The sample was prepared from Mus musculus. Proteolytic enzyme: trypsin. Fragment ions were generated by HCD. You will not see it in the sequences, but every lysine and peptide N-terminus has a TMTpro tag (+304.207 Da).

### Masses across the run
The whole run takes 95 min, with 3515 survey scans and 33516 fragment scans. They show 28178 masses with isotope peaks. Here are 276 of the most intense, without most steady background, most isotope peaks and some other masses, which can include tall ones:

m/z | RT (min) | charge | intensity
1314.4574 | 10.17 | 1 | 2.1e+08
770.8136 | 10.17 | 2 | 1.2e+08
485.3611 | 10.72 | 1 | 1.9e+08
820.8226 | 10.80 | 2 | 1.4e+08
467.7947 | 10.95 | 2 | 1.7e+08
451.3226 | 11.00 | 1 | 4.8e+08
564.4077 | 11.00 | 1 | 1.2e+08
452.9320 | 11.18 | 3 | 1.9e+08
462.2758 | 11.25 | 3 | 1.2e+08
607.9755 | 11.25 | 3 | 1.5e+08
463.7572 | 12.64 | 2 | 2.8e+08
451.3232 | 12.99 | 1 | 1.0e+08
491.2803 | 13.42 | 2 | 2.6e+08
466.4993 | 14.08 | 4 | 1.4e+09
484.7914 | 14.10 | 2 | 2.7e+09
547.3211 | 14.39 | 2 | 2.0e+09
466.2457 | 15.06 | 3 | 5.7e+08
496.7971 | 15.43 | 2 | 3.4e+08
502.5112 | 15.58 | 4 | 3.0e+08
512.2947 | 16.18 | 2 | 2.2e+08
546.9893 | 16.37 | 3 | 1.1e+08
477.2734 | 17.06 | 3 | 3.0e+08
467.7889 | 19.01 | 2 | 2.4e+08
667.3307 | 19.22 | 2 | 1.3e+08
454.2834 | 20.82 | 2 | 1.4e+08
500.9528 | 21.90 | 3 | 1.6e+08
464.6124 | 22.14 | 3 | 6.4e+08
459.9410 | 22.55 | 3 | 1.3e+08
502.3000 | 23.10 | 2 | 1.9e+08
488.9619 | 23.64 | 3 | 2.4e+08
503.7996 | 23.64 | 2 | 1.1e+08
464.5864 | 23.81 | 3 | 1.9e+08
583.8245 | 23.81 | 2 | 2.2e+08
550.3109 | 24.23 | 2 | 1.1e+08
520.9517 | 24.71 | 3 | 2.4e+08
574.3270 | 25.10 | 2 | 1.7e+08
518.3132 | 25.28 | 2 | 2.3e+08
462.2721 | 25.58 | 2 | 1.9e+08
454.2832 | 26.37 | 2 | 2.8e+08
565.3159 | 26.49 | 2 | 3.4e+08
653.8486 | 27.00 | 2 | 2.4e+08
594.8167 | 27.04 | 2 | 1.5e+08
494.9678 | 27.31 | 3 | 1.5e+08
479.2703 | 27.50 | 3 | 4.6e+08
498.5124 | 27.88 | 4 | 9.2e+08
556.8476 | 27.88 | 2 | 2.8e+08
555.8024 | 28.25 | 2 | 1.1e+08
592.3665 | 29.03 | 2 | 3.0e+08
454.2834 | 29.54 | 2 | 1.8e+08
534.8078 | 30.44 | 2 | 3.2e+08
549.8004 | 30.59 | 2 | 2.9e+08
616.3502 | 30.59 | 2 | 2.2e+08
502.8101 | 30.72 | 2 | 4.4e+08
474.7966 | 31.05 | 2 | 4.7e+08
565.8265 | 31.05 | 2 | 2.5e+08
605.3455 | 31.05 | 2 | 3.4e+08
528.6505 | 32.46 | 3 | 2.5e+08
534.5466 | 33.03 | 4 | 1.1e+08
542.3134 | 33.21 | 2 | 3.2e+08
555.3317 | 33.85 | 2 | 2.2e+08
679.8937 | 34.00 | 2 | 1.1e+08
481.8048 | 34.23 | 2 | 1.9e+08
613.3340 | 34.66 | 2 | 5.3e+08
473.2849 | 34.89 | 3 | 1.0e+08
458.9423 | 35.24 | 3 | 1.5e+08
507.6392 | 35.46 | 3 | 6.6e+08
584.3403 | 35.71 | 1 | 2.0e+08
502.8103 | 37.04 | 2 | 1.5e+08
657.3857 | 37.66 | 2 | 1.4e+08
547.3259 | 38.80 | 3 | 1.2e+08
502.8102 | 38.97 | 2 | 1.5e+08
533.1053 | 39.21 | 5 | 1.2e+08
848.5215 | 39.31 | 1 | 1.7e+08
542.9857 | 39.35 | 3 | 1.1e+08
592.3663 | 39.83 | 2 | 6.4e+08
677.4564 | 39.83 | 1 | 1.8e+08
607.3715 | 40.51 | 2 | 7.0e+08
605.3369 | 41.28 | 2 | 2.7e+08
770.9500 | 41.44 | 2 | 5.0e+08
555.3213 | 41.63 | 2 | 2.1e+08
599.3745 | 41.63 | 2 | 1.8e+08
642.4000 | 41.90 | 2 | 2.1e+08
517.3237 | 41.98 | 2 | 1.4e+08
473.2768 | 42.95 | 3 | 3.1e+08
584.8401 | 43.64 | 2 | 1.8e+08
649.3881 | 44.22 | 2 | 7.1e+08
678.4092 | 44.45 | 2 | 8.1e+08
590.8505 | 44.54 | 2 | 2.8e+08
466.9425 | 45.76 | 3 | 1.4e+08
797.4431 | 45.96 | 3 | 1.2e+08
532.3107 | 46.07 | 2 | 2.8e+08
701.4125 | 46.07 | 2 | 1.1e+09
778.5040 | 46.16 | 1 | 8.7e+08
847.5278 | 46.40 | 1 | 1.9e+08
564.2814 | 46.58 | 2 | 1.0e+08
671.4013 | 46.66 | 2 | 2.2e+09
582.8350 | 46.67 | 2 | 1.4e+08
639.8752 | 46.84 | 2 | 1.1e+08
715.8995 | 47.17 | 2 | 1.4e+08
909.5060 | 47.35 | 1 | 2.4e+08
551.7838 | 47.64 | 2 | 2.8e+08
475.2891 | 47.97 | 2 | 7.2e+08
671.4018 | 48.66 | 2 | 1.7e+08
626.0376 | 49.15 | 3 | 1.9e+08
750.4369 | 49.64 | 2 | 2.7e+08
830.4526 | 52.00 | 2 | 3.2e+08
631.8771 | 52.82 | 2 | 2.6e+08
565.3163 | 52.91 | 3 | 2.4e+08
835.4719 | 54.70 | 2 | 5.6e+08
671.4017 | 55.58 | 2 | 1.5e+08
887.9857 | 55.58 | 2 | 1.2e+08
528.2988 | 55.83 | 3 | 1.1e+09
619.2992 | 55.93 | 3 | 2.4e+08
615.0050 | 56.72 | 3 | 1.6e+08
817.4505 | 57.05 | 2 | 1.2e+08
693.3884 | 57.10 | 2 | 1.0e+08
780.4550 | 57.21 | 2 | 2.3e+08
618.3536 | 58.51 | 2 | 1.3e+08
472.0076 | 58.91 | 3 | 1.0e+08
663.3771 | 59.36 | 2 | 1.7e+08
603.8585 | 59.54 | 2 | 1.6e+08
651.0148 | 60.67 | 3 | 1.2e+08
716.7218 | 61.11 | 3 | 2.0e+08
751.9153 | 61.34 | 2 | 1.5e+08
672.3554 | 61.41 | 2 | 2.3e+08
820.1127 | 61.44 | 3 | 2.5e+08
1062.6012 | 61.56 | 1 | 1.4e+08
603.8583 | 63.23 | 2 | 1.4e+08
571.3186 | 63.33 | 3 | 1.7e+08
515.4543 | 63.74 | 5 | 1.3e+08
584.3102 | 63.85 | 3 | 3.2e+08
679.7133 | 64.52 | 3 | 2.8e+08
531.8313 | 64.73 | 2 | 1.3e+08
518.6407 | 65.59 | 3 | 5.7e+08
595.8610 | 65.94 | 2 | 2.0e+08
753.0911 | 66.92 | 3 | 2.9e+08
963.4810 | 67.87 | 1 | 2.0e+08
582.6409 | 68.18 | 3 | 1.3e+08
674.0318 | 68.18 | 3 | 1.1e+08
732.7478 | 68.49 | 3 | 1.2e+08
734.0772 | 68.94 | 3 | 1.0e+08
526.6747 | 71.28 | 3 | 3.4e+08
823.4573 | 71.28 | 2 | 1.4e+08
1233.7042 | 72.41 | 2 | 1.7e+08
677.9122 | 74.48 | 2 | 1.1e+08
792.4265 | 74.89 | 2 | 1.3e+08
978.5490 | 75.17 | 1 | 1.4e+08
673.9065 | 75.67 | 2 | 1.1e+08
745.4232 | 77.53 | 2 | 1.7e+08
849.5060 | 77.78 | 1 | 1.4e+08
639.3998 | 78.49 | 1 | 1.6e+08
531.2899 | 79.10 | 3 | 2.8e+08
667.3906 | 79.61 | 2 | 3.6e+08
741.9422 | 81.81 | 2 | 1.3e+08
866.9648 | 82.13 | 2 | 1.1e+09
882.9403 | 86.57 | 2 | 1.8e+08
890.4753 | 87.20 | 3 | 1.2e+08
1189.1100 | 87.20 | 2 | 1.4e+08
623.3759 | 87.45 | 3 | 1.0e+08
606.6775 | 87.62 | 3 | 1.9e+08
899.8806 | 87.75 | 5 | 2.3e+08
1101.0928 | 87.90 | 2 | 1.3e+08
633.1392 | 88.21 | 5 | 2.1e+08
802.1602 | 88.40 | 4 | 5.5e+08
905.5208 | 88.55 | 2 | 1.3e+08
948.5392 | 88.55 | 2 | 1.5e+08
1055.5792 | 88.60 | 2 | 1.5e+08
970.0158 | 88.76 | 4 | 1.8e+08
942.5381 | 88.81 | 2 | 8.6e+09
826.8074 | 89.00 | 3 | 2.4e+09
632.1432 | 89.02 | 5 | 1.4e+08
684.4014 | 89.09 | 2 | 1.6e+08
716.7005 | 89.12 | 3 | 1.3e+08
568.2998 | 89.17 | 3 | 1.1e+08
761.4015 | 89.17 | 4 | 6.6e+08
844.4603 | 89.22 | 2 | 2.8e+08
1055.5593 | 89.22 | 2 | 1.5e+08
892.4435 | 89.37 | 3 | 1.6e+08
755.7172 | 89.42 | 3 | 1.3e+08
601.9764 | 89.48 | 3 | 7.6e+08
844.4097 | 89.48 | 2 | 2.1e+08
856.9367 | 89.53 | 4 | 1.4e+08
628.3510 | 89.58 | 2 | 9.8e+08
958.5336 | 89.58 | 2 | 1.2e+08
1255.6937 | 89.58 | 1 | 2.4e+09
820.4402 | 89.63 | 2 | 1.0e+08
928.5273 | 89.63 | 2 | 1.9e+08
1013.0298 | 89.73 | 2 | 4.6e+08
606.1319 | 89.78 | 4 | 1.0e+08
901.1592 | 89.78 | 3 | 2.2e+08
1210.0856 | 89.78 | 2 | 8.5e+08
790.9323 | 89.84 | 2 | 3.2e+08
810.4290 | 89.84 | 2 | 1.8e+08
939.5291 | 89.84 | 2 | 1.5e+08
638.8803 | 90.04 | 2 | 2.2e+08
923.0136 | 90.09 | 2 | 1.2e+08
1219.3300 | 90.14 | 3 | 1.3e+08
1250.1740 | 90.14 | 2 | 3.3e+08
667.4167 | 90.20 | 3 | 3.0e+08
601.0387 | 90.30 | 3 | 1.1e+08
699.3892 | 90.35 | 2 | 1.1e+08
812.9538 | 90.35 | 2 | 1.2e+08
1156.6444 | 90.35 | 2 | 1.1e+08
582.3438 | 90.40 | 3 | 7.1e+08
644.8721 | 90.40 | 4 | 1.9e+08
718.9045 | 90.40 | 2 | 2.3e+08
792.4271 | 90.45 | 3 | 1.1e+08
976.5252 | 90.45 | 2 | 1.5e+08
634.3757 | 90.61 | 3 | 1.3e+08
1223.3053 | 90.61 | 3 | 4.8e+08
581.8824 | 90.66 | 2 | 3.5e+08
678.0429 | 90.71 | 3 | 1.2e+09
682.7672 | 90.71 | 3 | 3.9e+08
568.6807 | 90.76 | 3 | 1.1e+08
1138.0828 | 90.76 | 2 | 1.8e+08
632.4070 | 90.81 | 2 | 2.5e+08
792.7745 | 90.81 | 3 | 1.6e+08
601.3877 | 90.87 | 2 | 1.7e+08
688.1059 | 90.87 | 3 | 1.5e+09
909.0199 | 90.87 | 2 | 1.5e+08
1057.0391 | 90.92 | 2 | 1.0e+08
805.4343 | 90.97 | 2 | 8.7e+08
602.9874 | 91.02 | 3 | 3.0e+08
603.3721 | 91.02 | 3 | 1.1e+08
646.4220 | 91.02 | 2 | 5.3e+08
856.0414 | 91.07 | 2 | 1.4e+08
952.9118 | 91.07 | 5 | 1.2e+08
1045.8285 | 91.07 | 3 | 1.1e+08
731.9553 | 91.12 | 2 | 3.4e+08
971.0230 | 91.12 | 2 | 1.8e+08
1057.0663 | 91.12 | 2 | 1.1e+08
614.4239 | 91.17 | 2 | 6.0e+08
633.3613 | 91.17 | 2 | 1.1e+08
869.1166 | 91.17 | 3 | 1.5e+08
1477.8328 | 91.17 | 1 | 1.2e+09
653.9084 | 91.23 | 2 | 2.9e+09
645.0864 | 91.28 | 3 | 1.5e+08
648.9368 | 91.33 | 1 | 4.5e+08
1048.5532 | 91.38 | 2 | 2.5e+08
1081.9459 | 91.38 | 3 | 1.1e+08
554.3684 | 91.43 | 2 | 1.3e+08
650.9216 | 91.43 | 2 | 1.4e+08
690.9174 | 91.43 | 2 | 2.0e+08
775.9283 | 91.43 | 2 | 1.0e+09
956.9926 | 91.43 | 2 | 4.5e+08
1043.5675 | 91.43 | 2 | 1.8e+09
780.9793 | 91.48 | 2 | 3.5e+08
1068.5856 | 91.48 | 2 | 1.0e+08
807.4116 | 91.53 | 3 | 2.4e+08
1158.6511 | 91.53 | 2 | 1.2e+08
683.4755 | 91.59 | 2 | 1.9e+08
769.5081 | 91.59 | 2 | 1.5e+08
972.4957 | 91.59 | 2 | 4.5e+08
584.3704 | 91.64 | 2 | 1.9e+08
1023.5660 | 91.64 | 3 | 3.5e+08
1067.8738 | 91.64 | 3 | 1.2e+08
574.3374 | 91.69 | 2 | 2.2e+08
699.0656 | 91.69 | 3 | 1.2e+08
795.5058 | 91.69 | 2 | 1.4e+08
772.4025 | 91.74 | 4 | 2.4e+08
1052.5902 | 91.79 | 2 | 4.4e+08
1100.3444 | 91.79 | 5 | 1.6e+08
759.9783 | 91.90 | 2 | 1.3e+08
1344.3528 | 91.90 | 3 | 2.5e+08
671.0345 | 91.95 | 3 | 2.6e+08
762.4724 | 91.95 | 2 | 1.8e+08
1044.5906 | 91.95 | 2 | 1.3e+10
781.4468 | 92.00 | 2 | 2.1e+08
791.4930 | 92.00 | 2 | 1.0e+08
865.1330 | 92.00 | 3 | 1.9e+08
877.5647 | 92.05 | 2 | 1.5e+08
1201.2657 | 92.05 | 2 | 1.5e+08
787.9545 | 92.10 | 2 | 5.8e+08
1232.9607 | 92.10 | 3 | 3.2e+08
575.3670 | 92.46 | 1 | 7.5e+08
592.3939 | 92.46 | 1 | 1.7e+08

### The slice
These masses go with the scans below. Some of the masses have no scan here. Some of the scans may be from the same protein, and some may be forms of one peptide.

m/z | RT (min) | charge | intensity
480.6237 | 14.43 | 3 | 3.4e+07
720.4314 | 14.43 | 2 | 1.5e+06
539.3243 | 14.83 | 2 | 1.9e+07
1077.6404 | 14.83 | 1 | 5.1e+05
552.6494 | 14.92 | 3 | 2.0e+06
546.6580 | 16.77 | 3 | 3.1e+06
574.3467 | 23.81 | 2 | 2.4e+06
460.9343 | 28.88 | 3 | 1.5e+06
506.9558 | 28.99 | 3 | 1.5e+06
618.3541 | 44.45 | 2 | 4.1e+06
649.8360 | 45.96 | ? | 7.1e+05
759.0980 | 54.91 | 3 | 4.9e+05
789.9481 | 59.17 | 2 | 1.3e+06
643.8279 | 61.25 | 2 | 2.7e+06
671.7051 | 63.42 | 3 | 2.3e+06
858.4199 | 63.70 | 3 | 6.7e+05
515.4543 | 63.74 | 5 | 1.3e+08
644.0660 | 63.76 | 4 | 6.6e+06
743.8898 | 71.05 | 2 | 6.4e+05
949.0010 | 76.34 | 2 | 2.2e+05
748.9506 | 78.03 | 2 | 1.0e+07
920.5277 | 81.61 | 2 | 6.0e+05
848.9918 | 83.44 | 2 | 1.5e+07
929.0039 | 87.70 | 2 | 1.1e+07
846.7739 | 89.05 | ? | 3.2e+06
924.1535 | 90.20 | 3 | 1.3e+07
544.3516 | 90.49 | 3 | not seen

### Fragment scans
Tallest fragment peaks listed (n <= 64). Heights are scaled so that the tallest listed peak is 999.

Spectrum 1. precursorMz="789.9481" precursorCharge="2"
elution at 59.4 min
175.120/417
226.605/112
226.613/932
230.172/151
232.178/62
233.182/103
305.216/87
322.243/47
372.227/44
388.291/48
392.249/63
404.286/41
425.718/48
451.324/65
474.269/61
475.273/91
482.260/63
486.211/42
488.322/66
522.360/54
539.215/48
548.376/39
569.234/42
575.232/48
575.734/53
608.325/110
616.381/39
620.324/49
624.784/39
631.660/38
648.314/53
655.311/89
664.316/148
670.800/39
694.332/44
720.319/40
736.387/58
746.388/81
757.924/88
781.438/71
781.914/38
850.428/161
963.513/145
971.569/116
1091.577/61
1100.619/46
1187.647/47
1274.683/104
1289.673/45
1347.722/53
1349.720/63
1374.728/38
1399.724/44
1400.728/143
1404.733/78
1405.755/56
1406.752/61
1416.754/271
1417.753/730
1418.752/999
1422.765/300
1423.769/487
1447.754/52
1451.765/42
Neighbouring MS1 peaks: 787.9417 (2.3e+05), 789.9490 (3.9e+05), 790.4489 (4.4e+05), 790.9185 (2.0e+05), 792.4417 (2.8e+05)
Rank 1: SSEQNLQVTLR [firm, 99%]
Protein: Pleckstrin homology domain-containing family M member 3 (Plekhm3, Q8BM47)
Ion assignments: y1 (175.12); tag ion (305.22); y3-NH3 (372.23); b1 (392.25); y4 (488.32); b3 (608.33); y5 (616.38); b4 (736.39); prec-NH3(2+) (781.44); b5 (850.43); b6 (963.51); y8 (971.57); b7 (1091.58); y9 (1100.62); y10 (1187.65)

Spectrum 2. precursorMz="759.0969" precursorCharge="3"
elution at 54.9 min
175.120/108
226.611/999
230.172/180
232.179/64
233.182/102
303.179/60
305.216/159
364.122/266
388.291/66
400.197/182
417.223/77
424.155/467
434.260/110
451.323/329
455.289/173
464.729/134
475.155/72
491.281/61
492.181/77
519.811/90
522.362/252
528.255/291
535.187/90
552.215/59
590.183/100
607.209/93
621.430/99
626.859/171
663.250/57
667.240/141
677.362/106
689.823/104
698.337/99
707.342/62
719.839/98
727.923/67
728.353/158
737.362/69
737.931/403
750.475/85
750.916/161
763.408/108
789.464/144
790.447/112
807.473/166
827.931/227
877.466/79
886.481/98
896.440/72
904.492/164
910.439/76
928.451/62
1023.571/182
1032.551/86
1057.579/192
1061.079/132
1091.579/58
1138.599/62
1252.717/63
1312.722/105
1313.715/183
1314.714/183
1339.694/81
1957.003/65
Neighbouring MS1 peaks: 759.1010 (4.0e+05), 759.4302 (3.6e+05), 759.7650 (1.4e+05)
Rank 1: KGDEVDGTDEVAK [firm, 99%]
Protein: Poly [ADP-ribose] polymerase (Parp1, Q921K2)
Ion assignments: tag ion (305.22); y1 (451.32); b3(2+) (455.29); b4(2+) (519.81); y2 (522.36); y3 (621.43); b6(2+) (626.86); y4 (750.48); b9(2+) (763.41); b10(2+) (827.93); b11(2+) (877.47); y7 (1023.57); y8 (1138.60); b6 (1252.72)

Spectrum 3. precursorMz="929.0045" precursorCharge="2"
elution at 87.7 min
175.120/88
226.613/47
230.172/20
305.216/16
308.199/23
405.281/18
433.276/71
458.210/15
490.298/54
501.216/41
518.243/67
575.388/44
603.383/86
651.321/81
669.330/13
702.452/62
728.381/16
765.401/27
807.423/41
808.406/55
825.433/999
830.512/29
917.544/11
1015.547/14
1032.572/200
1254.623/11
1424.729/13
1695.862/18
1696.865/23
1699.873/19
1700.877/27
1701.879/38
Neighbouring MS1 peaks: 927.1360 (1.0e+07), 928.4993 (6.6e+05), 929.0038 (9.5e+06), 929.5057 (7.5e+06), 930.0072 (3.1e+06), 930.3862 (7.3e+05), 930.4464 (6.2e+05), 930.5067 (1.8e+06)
Rank 1: QGIVQSDPPIPMDR [firm, 99%]
Protein: ADP-ribosylation factor-binding protein GGA3 (Gga3, Q8BMI3)
Ion assignments: y1 (175.12); tag ion (305.22); internal PPI (308.20); a1 (405.28); b1 (433.28); b2 (490.30); y4-NH3 (501.22); y4 (518.24); a3 (575.39); b3 (603.38); internal PPIPMD (651.32); b4 (702.45); y6 (728.38); y7-H2O (807.42); y7-NH3 (808.41); y7 (825.43); b5 (830.51); b6 (917.54); b7-NH3 (1015.55); b7 (1032.57); y11 (1254.62); y13 (1424.73)

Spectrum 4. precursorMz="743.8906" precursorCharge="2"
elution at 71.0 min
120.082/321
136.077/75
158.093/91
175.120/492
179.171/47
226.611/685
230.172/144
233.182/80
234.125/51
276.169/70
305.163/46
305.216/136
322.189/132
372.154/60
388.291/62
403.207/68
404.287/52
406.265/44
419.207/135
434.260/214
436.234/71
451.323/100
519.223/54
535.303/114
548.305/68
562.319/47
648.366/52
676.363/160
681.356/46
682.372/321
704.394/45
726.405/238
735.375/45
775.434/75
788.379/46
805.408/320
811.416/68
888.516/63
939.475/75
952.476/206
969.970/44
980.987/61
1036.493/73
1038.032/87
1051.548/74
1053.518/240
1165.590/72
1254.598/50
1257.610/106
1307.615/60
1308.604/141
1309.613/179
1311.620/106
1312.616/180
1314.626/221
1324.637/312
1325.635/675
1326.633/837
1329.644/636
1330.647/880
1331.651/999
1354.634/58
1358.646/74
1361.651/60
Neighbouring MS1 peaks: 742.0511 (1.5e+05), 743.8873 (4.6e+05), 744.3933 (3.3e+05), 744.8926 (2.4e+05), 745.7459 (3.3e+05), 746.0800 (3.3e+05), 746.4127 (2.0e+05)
Rank 1: ENQEFVNFR [firm, 99%]
Protein: Protein NipSnap homolog 2 (Nipsnap2, O55126)
Ion assignments: Imm-F (120.08); y1-NH3 (158.09); y1 (175.12); y2-NH3 (305.16); tag ion (305.22); y2 (322.19); internal NQE (372.15); a1 (406.27); y3-NH3 (419.21); b1 (434.26); y3 (436.23); internal NQEF (519.22); y4 (535.30); b2 (548.31); a3 (648.37); b3 (676.36); y5 (682.37); prec-NH3(2+) (735.38); b4-NH3 (788.38); b4 (805.41); y6 (811.42); y7 (939.48); b5 (952.48); y8-NH3 (1036.49); b6 (1051.55); y8 (1053.52); b7 (1165.59)

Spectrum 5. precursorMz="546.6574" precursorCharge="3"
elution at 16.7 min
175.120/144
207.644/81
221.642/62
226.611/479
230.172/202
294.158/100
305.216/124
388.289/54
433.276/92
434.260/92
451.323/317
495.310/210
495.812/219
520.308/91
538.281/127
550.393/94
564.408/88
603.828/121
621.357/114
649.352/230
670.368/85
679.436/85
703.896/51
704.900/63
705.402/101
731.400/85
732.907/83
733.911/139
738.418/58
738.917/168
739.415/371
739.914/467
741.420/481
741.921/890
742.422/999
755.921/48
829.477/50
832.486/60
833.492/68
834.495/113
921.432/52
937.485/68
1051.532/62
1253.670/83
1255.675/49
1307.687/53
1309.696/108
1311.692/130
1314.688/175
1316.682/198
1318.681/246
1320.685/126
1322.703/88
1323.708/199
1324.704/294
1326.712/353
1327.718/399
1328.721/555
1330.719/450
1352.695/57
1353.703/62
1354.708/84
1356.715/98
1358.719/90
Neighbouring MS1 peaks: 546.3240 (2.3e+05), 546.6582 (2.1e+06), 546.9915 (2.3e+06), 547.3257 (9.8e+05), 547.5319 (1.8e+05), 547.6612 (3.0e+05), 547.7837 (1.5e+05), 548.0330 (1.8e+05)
Rank 1: QSEPGREVK [good, 90%]
Protein: Threonine--tRNA ligase 2, cytoplasmic (Tars3, Q8BLY2)
Ion assignments: tag ion (305.22); b1 (433.28); y1 (451.32); y6(2+) (495.31); y6(2+) isotope (495.81); b2 (520.31); y2 (550.39); a3 (621.36); b3 (649.35); y3 (679.44)

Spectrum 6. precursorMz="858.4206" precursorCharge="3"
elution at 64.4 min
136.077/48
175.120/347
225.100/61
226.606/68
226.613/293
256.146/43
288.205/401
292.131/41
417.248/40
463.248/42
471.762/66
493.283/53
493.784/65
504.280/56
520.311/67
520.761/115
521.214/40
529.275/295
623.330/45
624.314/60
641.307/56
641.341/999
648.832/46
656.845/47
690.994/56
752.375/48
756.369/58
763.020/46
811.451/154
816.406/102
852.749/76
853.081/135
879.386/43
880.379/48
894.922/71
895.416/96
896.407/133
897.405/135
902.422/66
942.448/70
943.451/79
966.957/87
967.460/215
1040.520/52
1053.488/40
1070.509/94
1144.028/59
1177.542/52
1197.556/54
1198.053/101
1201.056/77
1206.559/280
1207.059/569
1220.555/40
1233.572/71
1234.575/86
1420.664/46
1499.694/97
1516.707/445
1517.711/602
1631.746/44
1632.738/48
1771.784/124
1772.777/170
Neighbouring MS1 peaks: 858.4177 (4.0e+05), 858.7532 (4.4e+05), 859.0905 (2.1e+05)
Rank 1: SQHERDPWYQWDHSELR [firm, 99%]
Protein: NADH dehydrogenase [ubiquinone] 1 beta subcomplex subunit 8, mitochondrial (Ndufb8, Q9D6J5)
Ion assignments: Imm-Y (136.08); y1 (175.12); internal HS (225.10); y2 (288.21); internal YQ (292.13); y3 (417.25); b5-NH3(2+) (463.25); b5(2+) (471.76); y4 (504.28); b2 (520.31); b6-NH3(2+) (520.76); b6(2+) (529.28); y5-H2O (623.33); y5-NH3 (624.31); y5 (641.34); b9(2+) (752.38); y6 (756.37); b10(2+) (816.41); prec-NH3(3+) (852.75); prec-NH3(3+) isotope (853.08); y7 (942.45); y7 isotope (943.45); b12(2+) (966.96); b6-NH3 (1040.52); y8-NH3 (1053.49); y8 (1070.51); y9 (1233.57); y9 isotope (1234.58); y11-NH3 (1499.69); y11 (1516.71); y11 isotope (1517.71); y12 (1631.75); y12 isotope (1632.74)

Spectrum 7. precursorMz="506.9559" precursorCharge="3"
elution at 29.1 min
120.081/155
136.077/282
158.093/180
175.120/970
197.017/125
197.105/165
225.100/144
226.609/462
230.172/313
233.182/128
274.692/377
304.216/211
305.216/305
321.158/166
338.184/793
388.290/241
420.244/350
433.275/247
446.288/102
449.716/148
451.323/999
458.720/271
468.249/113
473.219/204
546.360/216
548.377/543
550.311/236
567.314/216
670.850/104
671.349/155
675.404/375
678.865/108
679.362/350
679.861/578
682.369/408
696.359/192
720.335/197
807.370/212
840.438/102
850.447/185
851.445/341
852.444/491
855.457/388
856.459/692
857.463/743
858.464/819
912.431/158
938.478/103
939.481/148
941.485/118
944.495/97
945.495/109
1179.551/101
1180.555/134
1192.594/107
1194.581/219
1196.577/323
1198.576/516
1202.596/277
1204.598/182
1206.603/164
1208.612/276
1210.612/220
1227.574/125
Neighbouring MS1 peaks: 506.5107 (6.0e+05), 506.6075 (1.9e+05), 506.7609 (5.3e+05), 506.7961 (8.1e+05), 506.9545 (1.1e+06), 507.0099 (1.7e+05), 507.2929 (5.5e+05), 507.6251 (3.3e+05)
Rank 1: DFESEKR [good, 90%]
Protein: Unconventional myosin-XVIIIa (Myo18a, Q9JMH9)
Ion assignments: Imm-F (120.08); y1-NH3 (158.09); y1 (175.12); y2(2+) (304.22); tag ion (305.22); b1 (420.24); y6(2+) (550.31); b2 (567.31); b3 (696.36); b5 (912.43)

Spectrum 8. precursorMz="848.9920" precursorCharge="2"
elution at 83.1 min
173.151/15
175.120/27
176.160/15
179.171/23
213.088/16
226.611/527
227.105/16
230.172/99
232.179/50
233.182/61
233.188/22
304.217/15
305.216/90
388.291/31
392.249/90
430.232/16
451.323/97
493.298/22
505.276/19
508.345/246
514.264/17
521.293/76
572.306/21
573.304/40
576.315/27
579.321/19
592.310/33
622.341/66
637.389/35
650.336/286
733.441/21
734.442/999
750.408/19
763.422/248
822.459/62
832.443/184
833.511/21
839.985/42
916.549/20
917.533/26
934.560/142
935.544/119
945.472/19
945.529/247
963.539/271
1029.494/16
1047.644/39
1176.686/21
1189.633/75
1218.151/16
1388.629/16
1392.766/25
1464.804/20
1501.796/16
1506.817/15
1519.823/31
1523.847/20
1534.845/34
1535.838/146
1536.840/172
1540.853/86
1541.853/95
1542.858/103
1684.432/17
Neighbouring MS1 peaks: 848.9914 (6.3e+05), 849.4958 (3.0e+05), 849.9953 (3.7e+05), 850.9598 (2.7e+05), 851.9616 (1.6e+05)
Rank 1: SEELSLPEGK [firm, 99%]
Protein: Unconventional myosin-XVIIIa (Myo18a, Q9JMH9)
Ion assignments: internal PE (227.11); tag ion (305.22); b1 (392.25); y1 (451.32); a2 (493.30); y2 (508.35); b2 (521.29); a3 (622.34); y3 (637.39); b3 (650.34); y4 (734.44); b4 (763.42); b5-H2O (832.44); prec-H2O(2+) (839.99); y6-H2O (916.55); y6-NH3 (917.53); y6 (934.56); a6 (935.54); b6-H2O (945.53); b6 (963.54); y7 (1047.64); y8 (1176.69); b8 (1189.63)

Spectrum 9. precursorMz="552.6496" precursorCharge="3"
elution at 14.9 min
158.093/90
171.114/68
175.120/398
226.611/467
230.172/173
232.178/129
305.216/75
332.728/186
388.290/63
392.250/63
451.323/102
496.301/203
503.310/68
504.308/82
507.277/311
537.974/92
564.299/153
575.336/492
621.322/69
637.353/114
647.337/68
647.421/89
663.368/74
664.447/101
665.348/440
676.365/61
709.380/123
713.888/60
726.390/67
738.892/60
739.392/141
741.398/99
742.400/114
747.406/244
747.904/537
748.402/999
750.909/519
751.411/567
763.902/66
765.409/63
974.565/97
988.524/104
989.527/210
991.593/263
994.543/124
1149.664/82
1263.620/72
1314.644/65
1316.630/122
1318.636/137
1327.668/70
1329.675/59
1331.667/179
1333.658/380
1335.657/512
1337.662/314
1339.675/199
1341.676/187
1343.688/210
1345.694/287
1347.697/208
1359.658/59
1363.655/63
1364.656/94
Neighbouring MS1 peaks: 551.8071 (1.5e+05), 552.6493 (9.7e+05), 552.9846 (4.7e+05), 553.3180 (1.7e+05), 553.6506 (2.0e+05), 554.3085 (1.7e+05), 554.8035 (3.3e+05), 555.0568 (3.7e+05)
Rank 1: SDGTPTEGKR [firm, 99%]
Protein: THO complex subunit 5 homolog (Thoc5, Q8BKT7)
Ion assignments: y1-NH3 (158.09); y1 (175.12); tag ion (305.22); y3(2+) (332.73); b1 (392.25); y6(2+) (496.30); b2 (507.28); b3 (564.30); y8(2+) (575.34); a4 (637.35); b4-H2O (647.34); y3-NH3 (647.42); y3 (664.45); b4 (665.35); y6-NH3 (974.57); y6 (991.59); y8 (1149.66)

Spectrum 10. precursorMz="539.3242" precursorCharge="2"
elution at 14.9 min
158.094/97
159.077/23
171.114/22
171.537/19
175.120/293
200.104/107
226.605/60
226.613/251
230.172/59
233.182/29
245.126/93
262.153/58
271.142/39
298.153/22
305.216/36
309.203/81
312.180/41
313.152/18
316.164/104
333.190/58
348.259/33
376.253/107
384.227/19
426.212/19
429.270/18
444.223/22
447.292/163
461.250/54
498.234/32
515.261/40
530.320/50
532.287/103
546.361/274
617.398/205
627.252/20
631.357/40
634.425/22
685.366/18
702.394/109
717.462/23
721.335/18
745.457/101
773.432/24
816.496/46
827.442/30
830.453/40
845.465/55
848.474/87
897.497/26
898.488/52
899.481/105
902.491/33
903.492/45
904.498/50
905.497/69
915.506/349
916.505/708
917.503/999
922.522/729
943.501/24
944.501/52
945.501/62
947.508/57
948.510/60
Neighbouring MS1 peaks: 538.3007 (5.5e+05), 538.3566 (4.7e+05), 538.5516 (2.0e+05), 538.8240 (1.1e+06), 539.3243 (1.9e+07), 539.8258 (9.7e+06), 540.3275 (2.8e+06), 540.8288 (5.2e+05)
Rank 1: AAVAQASR [firm, 99%]
Protein: Unconventional myosin-XVIIIa (Myo18a, Q9JMH9)
Ion assignments: y1-NH3 (158.09); y1 (175.12); y2-NH3 (245.13); y2 (262.15); internal AQA (271.14); tag ion (305.22); y3-NH3 (316.16); y3 (333.19); a1 (348.26); b1 (376.25); y4-NH3 (444.22); b2 (447.29); y4 (461.25); y5-NH3 (515.26); prec-H2O(2+) (530.32); y5 (532.29); b3 (546.36); b4 (617.40); y6 (631.36); y7-NH3 (685.37); y7 (702.39); a5 (717.46); b5 (745.46); b6 (816.50)

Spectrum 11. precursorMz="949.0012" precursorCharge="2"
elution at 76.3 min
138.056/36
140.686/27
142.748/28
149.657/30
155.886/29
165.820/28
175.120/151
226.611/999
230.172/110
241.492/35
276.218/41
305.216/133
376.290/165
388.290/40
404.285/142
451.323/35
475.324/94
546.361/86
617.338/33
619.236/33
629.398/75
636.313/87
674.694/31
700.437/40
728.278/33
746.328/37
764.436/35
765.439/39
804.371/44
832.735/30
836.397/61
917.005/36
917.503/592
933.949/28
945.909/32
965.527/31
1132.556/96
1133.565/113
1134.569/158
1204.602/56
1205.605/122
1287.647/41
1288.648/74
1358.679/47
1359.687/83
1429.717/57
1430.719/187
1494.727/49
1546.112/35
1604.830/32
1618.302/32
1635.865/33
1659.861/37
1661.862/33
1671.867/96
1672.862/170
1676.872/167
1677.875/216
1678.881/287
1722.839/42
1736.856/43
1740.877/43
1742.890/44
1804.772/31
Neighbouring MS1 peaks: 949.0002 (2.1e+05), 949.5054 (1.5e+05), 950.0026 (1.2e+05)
Rank 1: VAAM(+15.99)APVTAEGFQER [firm, 99%]
Protein: Cytoplasmic 60S subunit biogenesis factor ZNF622 (Znf622, Q91VY9)
Ion assignments: y1 (175.12); tag ion (305.22); a1 (376.29); b1 (404.29); b2 (475.32); b3 (546.36); b4-CH4SO (629.40); y5 (636.31); b5-CH4SO (700.44); b5 (764.44); y7 (836.40); prec-CH4SO(2+) (917.01); y10 (1133.57); y10 isotope (1134.57); y11 (1204.60); y12-CH4SO (1287.65); y13-CH4SO (1358.68); y14-CH4SO (1429.72)

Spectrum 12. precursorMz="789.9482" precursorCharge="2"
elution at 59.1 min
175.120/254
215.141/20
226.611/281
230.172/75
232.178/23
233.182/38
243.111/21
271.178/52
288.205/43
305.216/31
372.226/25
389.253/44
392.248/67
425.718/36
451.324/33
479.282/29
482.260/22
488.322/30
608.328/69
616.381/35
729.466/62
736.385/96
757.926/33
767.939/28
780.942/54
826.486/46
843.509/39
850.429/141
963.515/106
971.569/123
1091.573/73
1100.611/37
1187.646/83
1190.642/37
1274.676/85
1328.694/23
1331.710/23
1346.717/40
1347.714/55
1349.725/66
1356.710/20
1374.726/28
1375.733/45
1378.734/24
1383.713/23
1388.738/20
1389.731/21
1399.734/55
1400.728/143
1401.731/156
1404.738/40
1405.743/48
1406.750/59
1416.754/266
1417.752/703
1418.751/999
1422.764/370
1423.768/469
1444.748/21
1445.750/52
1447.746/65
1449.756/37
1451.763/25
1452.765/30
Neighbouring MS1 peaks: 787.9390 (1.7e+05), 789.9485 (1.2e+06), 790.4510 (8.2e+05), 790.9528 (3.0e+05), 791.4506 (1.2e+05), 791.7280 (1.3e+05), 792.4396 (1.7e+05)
Same precursor as scan 1 and at about the same time. Recurring here: that scan's b6, b7, y1, y4, y5, y8, y9 and y10.
Rank 1: SSEQNLQVTLR [firm, 99%]
Protein: Pleckstrin homology domain-containing family M member 3 (Plekhm3, Q8BM47)
Ion assignments: y1 (175.12); y2-NH3 (271.18); y2 (288.21); tag ion (305.22); y3-NH3 (372.23); y3 (389.25); b1 (392.25); b2 (479.28); y4 (488.32); b3 (608.33); y5 (616.38); y6 (729.47); b4 (736.39); prec-H2O(2+) (780.94); y7-NH3 (826.49); y7 (843.51); b5 (850.43); b6 (963.52); y8 (971.57); b7 (1091.57); y9 (1100.61); y10 (1187.65); b8 (1190.64)

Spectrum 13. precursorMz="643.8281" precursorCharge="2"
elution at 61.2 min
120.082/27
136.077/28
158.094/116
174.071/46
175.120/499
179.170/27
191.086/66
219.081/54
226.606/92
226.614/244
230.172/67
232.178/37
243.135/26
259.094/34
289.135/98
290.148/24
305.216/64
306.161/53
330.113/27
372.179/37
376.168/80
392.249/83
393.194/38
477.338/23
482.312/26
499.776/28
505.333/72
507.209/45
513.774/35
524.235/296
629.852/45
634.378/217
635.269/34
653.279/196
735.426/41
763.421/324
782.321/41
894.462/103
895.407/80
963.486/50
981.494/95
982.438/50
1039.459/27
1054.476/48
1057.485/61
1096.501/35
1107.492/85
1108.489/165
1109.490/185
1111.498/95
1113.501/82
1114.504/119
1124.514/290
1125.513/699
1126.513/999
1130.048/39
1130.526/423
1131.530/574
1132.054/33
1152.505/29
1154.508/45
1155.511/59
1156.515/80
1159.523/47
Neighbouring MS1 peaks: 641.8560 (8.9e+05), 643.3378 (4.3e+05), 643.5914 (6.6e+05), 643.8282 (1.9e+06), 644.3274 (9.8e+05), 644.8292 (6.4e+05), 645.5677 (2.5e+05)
Rank 1: SLEEMSMR [firm, 99%]
Protein: Unconventional myosin-XVIIIa (Myo18a, Q9JMH9)
Ion assignments: y1-NH3 (158.09); y1 (175.12); y2-NH3 (289.14); tag ion (305.22); y2 (306.16); internal LEE (372.18); y3-NH3 (376.17); b1 (392.25); y3 (393.19); a2 (477.34); b2 (505.33); y4-NH3 (507.21); y4 (524.24); b3 (634.38); y5-H2O (635.27); y5 (653.28); a4 (735.43); b4 (763.42); y6 (782.32); b5 (894.46); y7 (895.41); b6-H2O (963.49); b6 (981.49)

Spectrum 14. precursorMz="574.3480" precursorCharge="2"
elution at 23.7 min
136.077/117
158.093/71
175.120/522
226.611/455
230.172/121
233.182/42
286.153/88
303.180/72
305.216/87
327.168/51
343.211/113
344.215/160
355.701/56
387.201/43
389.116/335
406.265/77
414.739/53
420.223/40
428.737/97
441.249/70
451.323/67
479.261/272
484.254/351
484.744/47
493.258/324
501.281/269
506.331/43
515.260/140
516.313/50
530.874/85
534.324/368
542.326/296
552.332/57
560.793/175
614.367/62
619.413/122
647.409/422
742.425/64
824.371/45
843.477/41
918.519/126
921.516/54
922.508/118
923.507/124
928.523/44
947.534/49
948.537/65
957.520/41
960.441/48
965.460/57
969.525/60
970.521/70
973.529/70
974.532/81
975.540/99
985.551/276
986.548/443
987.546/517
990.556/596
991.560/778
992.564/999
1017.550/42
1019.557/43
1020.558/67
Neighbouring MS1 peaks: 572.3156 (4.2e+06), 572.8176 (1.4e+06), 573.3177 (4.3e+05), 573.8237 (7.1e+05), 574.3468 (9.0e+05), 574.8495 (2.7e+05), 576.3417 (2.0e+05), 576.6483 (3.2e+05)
Rank 1: TQIPTQR [firm, 99%]
Protein: Proteasome subunit alpha type-1 (Psma1, Q9R1P4)
Ion assignments: y1-NH3 (158.09); y1 (175.12); y2-NH3 (286.15); y2 (303.18); tag ion (305.22); internal PTQ (327.17); y3-NH3 (387.20); b1 (406.27); y4-NH3 (484.25); y4 (501.28); a2 (506.33); b2-H2O (516.31); b2 (534.32); y5 (614.37); a3 (619.41); b3 (647.41); y6 (742.43)

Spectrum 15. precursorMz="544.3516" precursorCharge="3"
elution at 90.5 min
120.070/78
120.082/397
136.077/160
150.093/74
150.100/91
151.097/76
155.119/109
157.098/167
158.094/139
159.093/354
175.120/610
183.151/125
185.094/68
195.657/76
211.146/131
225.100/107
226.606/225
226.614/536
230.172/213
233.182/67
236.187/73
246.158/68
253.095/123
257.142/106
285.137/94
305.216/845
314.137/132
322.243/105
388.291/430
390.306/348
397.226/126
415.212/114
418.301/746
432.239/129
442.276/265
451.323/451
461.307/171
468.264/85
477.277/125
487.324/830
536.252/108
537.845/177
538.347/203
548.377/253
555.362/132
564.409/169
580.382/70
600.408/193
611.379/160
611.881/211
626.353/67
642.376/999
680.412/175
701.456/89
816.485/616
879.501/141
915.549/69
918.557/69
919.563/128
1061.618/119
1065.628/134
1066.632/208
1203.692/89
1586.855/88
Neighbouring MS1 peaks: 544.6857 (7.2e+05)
Rank 1: HIVWNLLK [speculative, 30%] / another sequence or form [fair, 70%]
Protein: Cholesterol transporter ABCA5 (Abca5, Q8K448), if the peptide is right
Ion assignments: Imm-W (159.09); tag ion (305.22); b1 (442.28); y1 (451.32); prec-H2O(3+) (538.35); b2 (555.36); y2 (564.41)

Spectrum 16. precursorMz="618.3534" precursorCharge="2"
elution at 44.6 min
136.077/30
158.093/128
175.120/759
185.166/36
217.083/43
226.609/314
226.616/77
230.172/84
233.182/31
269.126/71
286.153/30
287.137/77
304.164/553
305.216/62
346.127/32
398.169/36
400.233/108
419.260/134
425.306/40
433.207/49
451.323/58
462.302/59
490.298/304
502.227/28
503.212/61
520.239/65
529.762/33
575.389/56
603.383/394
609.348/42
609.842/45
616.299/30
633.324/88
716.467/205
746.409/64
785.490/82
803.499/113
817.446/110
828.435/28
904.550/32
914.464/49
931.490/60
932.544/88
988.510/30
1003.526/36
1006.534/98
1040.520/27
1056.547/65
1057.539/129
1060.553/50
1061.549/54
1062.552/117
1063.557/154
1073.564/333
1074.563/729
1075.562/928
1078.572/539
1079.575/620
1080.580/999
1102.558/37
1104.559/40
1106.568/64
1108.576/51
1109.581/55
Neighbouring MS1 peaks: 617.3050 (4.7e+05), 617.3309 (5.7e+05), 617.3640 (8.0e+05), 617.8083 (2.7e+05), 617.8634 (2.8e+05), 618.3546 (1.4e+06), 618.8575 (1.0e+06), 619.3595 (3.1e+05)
Rank 1: NALLSEER [firm, 99%]
Protein: Janus kinase and microtubule-interacting protein 3 (Jakmip3, Q5DTN8)
Ion assignments: y1-NH3 (158.09); y1 (175.12); y2-H2O (286.15); y2-NH3 (287.14); y2 (304.16); tag ion (305.22); internal SEE (346.13); b1 (419.26); y3 (433.21); a2 (462.30); b2 (490.30); y4-H2O (502.23); y4-NH3 (503.21); y4 (520.24); a3 (575.39); b3 (603.38); prec-H2O(2+) (609.35); prec-NH3(2+) (609.84); y5-NH3 (616.30); y5 (633.32); b4 (716.47); y6 (746.41); b5-H2O (785.49); b5 (803.50); y7 (817.45); a6 (904.55); b6 (932.54)

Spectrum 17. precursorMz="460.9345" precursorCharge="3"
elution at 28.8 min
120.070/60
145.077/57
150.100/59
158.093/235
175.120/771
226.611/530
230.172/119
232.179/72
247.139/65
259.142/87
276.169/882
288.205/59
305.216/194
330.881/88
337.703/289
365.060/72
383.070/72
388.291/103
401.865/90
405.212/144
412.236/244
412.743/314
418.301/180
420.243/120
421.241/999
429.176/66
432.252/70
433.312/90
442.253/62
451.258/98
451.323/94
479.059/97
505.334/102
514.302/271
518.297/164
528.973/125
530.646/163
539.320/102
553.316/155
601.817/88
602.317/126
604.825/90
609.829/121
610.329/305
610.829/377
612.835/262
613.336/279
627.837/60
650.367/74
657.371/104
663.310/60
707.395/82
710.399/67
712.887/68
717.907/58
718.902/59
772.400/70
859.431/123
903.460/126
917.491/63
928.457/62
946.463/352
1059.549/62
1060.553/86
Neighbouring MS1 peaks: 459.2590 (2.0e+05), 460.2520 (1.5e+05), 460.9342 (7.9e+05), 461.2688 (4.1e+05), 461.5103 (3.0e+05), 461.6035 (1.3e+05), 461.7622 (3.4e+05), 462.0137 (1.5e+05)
Rank 1: LSSDRLETR [firm, 99%]
Protein: Unconventional myosin-XVIIIa (Myo18a, Q9JMH9)
Ion assignments: y1-NH3 (158.09); y1 (175.12); y2-NH3 (259.14); y2 (276.17); tag ion (305.22); y5(2+) (337.70); y3 (405.21); b1 (418.30); b5(2+) (432.25); b2 (505.33); y4 (518.30); b7(2+) (553.32); y5-NH3 (657.37); b4 (707.40); y6-NH3 (772.40); y7-NH3 (859.43); y8-NH3 (946.46)

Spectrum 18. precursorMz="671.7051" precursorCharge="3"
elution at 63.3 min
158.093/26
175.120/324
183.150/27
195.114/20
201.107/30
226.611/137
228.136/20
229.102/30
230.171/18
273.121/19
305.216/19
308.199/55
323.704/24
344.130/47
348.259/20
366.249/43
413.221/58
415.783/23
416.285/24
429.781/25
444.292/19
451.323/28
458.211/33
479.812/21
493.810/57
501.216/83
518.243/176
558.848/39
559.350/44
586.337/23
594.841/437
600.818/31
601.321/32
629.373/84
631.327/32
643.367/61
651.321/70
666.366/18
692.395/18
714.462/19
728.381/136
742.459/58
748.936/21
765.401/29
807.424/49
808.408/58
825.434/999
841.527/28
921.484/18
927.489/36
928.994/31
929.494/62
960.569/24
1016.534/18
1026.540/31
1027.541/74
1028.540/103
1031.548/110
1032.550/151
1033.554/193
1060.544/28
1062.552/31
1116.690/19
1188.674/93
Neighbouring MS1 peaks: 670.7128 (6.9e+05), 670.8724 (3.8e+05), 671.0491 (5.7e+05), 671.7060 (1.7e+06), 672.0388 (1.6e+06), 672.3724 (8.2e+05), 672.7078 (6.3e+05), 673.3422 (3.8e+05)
Against scan 3, the neutral mass is about 156.10 Da heavier. Shared peaks include scan 3's y1, y4, y6 and y7. Moved by the same mass: scan 3's b7 to 1188.67 (b8 here).
Rank 1: RQGIVQSDPPIPMDR [firm, 99%]
Protein: ADP-ribosylation factor-binding protein GGA3 (Gga3, Q8BMI3)
Ion assignments: y1-NH3 (158.09); y1 (175.12); internal PP (195.11); internal PM-CO (201.11); internal VQ (228.14); internal PM (229.10); y2-NH3 (273.12); tag ion (305.22); internal PPI (308.20); b3(2+) (323.70); internal PMD (344.13); y7(2+) (413.22); b5(2+) (429.78); b6(2+) (493.81); y4-NH3 (501.22); y4 (518.24); b8(2+) (594.84); b3-NH3 (629.37); y5 (631.33); b9(2+) (643.37); internal PPIPMD (651.32); y6 (728.38); b4-NH3 (742.46); y7-H2O (807.42); y7-NH3 (808.41); y7 (825.43); b5-NH3 (841.53); b8 (1188.67)

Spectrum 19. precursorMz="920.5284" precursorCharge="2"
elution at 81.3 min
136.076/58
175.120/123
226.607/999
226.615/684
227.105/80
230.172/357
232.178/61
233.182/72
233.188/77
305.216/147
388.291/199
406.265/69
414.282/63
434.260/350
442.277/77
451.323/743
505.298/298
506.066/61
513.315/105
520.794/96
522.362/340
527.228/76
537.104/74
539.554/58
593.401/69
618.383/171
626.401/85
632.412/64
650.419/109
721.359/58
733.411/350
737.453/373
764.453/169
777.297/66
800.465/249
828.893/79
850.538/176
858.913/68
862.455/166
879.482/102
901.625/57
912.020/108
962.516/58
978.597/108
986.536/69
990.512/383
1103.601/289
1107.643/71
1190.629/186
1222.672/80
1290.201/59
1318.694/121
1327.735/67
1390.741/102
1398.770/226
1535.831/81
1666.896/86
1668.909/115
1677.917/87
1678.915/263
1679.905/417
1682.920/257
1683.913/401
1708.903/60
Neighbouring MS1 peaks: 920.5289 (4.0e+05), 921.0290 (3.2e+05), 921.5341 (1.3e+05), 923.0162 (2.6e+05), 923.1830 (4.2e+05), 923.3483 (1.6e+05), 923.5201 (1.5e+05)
Rank 1: EALDEQLSQAK [firm, 99%]
Protein: Janus kinase and microtubule-interacting protein 3 (Jakmip3, Q5DTN8)
Ion assignments: tag ion (305.22); a1 (406.27); b1 (434.26); y1 (451.32); b2 (505.30); y2 (522.36); b3 (618.38); y3-H2O (632.41); y3 (650.42); b4 (733.41); y4 (737.45); y5 (850.54); b5 (862.46); prec-NH3(2+) (912.02); a6 (962.52); y6 (978.60); b6 (990.51); b7 (1103.60); y7 (1107.64); b8 (1190.63); y8 (1222.67); b9 (1318.69)

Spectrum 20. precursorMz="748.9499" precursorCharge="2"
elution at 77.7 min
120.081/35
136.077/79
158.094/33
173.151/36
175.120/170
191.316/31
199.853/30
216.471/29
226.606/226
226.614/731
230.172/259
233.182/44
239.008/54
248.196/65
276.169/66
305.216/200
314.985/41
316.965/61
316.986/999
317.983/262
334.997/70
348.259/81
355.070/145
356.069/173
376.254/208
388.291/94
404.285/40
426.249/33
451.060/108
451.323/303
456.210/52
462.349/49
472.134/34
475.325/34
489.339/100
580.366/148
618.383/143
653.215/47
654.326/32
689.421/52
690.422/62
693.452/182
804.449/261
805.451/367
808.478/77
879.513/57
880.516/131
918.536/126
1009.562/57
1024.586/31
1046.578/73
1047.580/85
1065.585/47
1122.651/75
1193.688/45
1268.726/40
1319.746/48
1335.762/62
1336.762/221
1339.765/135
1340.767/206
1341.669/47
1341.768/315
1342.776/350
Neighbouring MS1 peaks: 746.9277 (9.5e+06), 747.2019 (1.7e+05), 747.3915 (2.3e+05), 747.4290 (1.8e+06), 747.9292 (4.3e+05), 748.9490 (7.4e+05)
Rank 1: AIEADIEK [firm, 99%]
Protein: 5'-nucleotidase domain-containing protein 3 (Nt5dc3, Q3UHB1)
Ion assignments: tag ion (305.22); a1 (348.26); b1 (376.25); y1 (451.32); b2 (489.34); y2 (580.37); b3 (618.38); b4 (689.42); y3 (693.45); b5 (804.45); y4 (808.48); y5 (879.51); b7 (1046.58); b7 isotope (1047.58)

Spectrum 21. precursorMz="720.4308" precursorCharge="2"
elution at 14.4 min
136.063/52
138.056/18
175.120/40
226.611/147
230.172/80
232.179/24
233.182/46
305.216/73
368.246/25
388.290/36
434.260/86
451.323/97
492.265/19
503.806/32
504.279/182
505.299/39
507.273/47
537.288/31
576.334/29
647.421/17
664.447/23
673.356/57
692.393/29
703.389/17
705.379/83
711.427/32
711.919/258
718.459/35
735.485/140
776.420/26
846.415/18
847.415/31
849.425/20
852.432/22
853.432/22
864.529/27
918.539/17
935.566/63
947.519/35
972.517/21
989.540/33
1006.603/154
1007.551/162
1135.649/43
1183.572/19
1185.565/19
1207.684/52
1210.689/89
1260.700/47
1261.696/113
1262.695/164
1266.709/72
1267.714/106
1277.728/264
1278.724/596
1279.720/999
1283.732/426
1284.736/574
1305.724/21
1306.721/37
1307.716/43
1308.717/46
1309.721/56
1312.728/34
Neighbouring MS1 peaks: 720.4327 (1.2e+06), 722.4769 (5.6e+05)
Rank 1: EAAEAGRK [firm, 99%]
Protein: Unconventional myosin-XVIIIa (Myo18a, Q9JMH9)
Ion assignments: tag ion (305.22); y4(2+) (368.25); b1 (434.26); y1 (451.32); y7(2+) (503.81); b2 (505.30); b3 (576.33); y3-NH3 (647.42); y3 (664.45); b4 (705.38); prec-H2O(2+) (711.43); prec-NH3(2+) (711.92); y4-NH3 (718.46); y4 (735.49); b5 (776.42); y5 (864.53); y6-NH3 (918.54); y6 (935.57); b7-NH3 (972.52); b7 (989.54); y7 (1006.60)

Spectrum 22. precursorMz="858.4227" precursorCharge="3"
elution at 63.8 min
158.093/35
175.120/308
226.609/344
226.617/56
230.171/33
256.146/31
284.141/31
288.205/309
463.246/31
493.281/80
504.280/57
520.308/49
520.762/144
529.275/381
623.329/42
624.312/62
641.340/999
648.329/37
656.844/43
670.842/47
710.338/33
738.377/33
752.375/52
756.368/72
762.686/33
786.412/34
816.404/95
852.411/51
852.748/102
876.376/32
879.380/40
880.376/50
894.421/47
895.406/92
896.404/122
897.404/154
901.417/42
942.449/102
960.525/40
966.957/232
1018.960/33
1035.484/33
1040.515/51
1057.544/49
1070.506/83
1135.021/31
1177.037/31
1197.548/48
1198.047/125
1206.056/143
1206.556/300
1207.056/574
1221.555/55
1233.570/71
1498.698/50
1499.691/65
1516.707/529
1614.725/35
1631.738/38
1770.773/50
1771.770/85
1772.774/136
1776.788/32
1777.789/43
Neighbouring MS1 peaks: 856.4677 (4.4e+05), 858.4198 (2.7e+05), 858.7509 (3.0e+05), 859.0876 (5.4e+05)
Same precursor as scan 6. Shared peaks include that scan's y4, y5, y6, y7, y8, y9, y11 and y12.
Rank 1: SQHERDPWYQWDHSELR [firm, 99%]
Protein: NADH dehydrogenase [ubiquinone] 1 beta subcomplex subunit 8, mitochondrial (Ndufb8, Q9D6J5)
Ion assignments: y1-NH3 (158.09); y1 (175.12); internal PW-CO (256.15); internal PW (284.14); y2 (288.21); b5-NH3(2+) (463.25); y4 (504.28); b2 (520.31); b6-NH3(2+) (520.76); b6(2+) (529.28); y5-H2O (623.33); y5-NH3 (624.31); y5 (641.34); b8(2+) (670.84); b9(2+) (752.38); y6 (756.37); b4 (786.41); b10(2+) (816.40); prec-H2O(3+) (852.41); prec-NH3(3+) (852.75); internal PWYQWD (876.38); y13(2+) (894.42); y7 (942.45); b12(2+) (966.96); y15-NH3(2+) (1018.96); b13(2+) (1035.48); b6-NH3 (1040.52); b6 (1057.54); y8 (1070.51); b15-NH3(2+) (1135.02); y9 (1233.57); y11-H2O (1498.70); y11-NH3 (1499.69); y11 (1516.71); y12 (1631.74)

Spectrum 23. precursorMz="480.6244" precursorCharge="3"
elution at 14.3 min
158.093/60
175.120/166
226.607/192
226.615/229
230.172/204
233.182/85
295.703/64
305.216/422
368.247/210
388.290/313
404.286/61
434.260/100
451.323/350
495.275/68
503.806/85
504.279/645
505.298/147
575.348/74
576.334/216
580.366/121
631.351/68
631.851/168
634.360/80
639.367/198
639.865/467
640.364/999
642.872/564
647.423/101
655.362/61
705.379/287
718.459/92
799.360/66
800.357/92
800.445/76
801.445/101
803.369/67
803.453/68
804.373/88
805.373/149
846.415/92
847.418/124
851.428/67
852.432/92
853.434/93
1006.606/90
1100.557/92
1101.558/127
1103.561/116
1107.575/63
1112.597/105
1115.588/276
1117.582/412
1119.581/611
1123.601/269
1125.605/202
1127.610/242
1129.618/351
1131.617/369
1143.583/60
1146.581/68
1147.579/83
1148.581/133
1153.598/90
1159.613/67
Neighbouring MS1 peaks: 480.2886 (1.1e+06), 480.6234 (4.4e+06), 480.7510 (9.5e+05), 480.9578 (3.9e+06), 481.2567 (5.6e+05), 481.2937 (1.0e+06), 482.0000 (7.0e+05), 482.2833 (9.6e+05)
The same neutral mass as scan 21, in a different charge state and at about the same time. Recurring here: scan 21's b1, b2, b3, b4, y1, y4(2+), y7 and y7(2+).
Rank 1: EAAEAGRK [firm, 98%]
Protein: Unconventional myosin-XVIIIa (Myo18a, Q9JMH9)
Ion assignments: y2-NH3(2+) (295.70); tag ion (305.22); y4(2+) (368.25); b1 (434.26); y1 (451.32); b7(2+) (495.28); y7(2+) (503.81); b2 (505.30); b3 (576.33); y3-NH3 (647.42); b4 (705.38); y4-NH3 (718.46); y7 (1006.61)

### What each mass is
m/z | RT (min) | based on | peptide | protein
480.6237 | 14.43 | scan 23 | EAAEAGRK | Myo18a
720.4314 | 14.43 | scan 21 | EAAEAGRK | Myo18a
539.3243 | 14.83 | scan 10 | AAVAQASR | Myo18a
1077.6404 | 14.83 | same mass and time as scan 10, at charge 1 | AAVAQASR | Myo18a
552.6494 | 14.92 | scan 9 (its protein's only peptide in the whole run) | SDGTPTEGKR | Thoc5 (rests on one peptide)
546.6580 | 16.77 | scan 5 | QSEPGREVK | Tars3
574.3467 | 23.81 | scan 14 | TQIPTQR | Psma1
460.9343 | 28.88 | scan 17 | LSSDRLETR | Myo18a
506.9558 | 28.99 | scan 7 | DFESEKR | Myo18a
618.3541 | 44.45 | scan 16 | NALLSEER | Jakmip3
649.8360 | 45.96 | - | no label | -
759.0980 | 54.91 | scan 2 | KGDEVDGTDEVAK | Parp1
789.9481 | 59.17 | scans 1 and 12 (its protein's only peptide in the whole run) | SSEQNLQVTLR | Plekhm3 (rests on one peptide)
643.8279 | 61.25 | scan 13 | SLEEMSMR | Myo18a
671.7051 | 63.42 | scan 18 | RQGIVQSDPPIPMDR | Gga3
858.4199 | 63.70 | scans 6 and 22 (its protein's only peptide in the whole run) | SQHERDPWYQWDHSELR | Ndufb8 (rests on one peptide)
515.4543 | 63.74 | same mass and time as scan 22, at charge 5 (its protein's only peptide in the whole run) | SQHERDPWYQWDHSELR | Ndufb8 (rests on one peptide)
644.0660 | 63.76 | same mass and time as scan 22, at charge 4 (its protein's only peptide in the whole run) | SQHERDPWYQWDHSELR | Ndufb8 (rests on one peptide)
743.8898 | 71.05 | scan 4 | ENQEFVNFR | Nipsnap2
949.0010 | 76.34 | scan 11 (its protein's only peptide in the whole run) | VAAM(+15.99)APVTAEGFQER | Znf622 (rests on one peptide)
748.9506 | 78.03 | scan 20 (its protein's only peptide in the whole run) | AIEADIEK | Nt5dc3 (rests on one peptide)
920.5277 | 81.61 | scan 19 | EALDEQLSQAK | Jakmip3
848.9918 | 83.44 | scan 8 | SEELSLPEGK | Myo18a
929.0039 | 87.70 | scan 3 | QGIVQSDPPIPMDR | Gga3
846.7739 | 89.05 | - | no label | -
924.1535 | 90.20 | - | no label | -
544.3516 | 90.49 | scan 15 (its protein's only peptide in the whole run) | HIVWNLLK (only a guess) | Abca5, if the peptide is right (rests on one peptide)

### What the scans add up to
- Scans 3 and 18: 2 peptides of ADP-ribosylation factor-binding protein GGA3 (Gga3, Q8BMI3). These scans cover residues 140-154 of its 718 residues.
- Scans 7, 8, 10, 13, 17, 21 and 23: 6 peptides of Unconventional myosin-XVIIIa (Myo18a, Q9JMH9). These scans cover residues 35-42, 368-377, 680-687, 1278-1286, 1643-1649 and 1760-1767 of its 2050 residues.
- Scans 16 and 19: 2 peptides of Janus kinase and microtubule-interacting protein 3 (Jakmip3, Q5DTN8). These scans cover residues 244-254 and 313-320 of its 844 residues.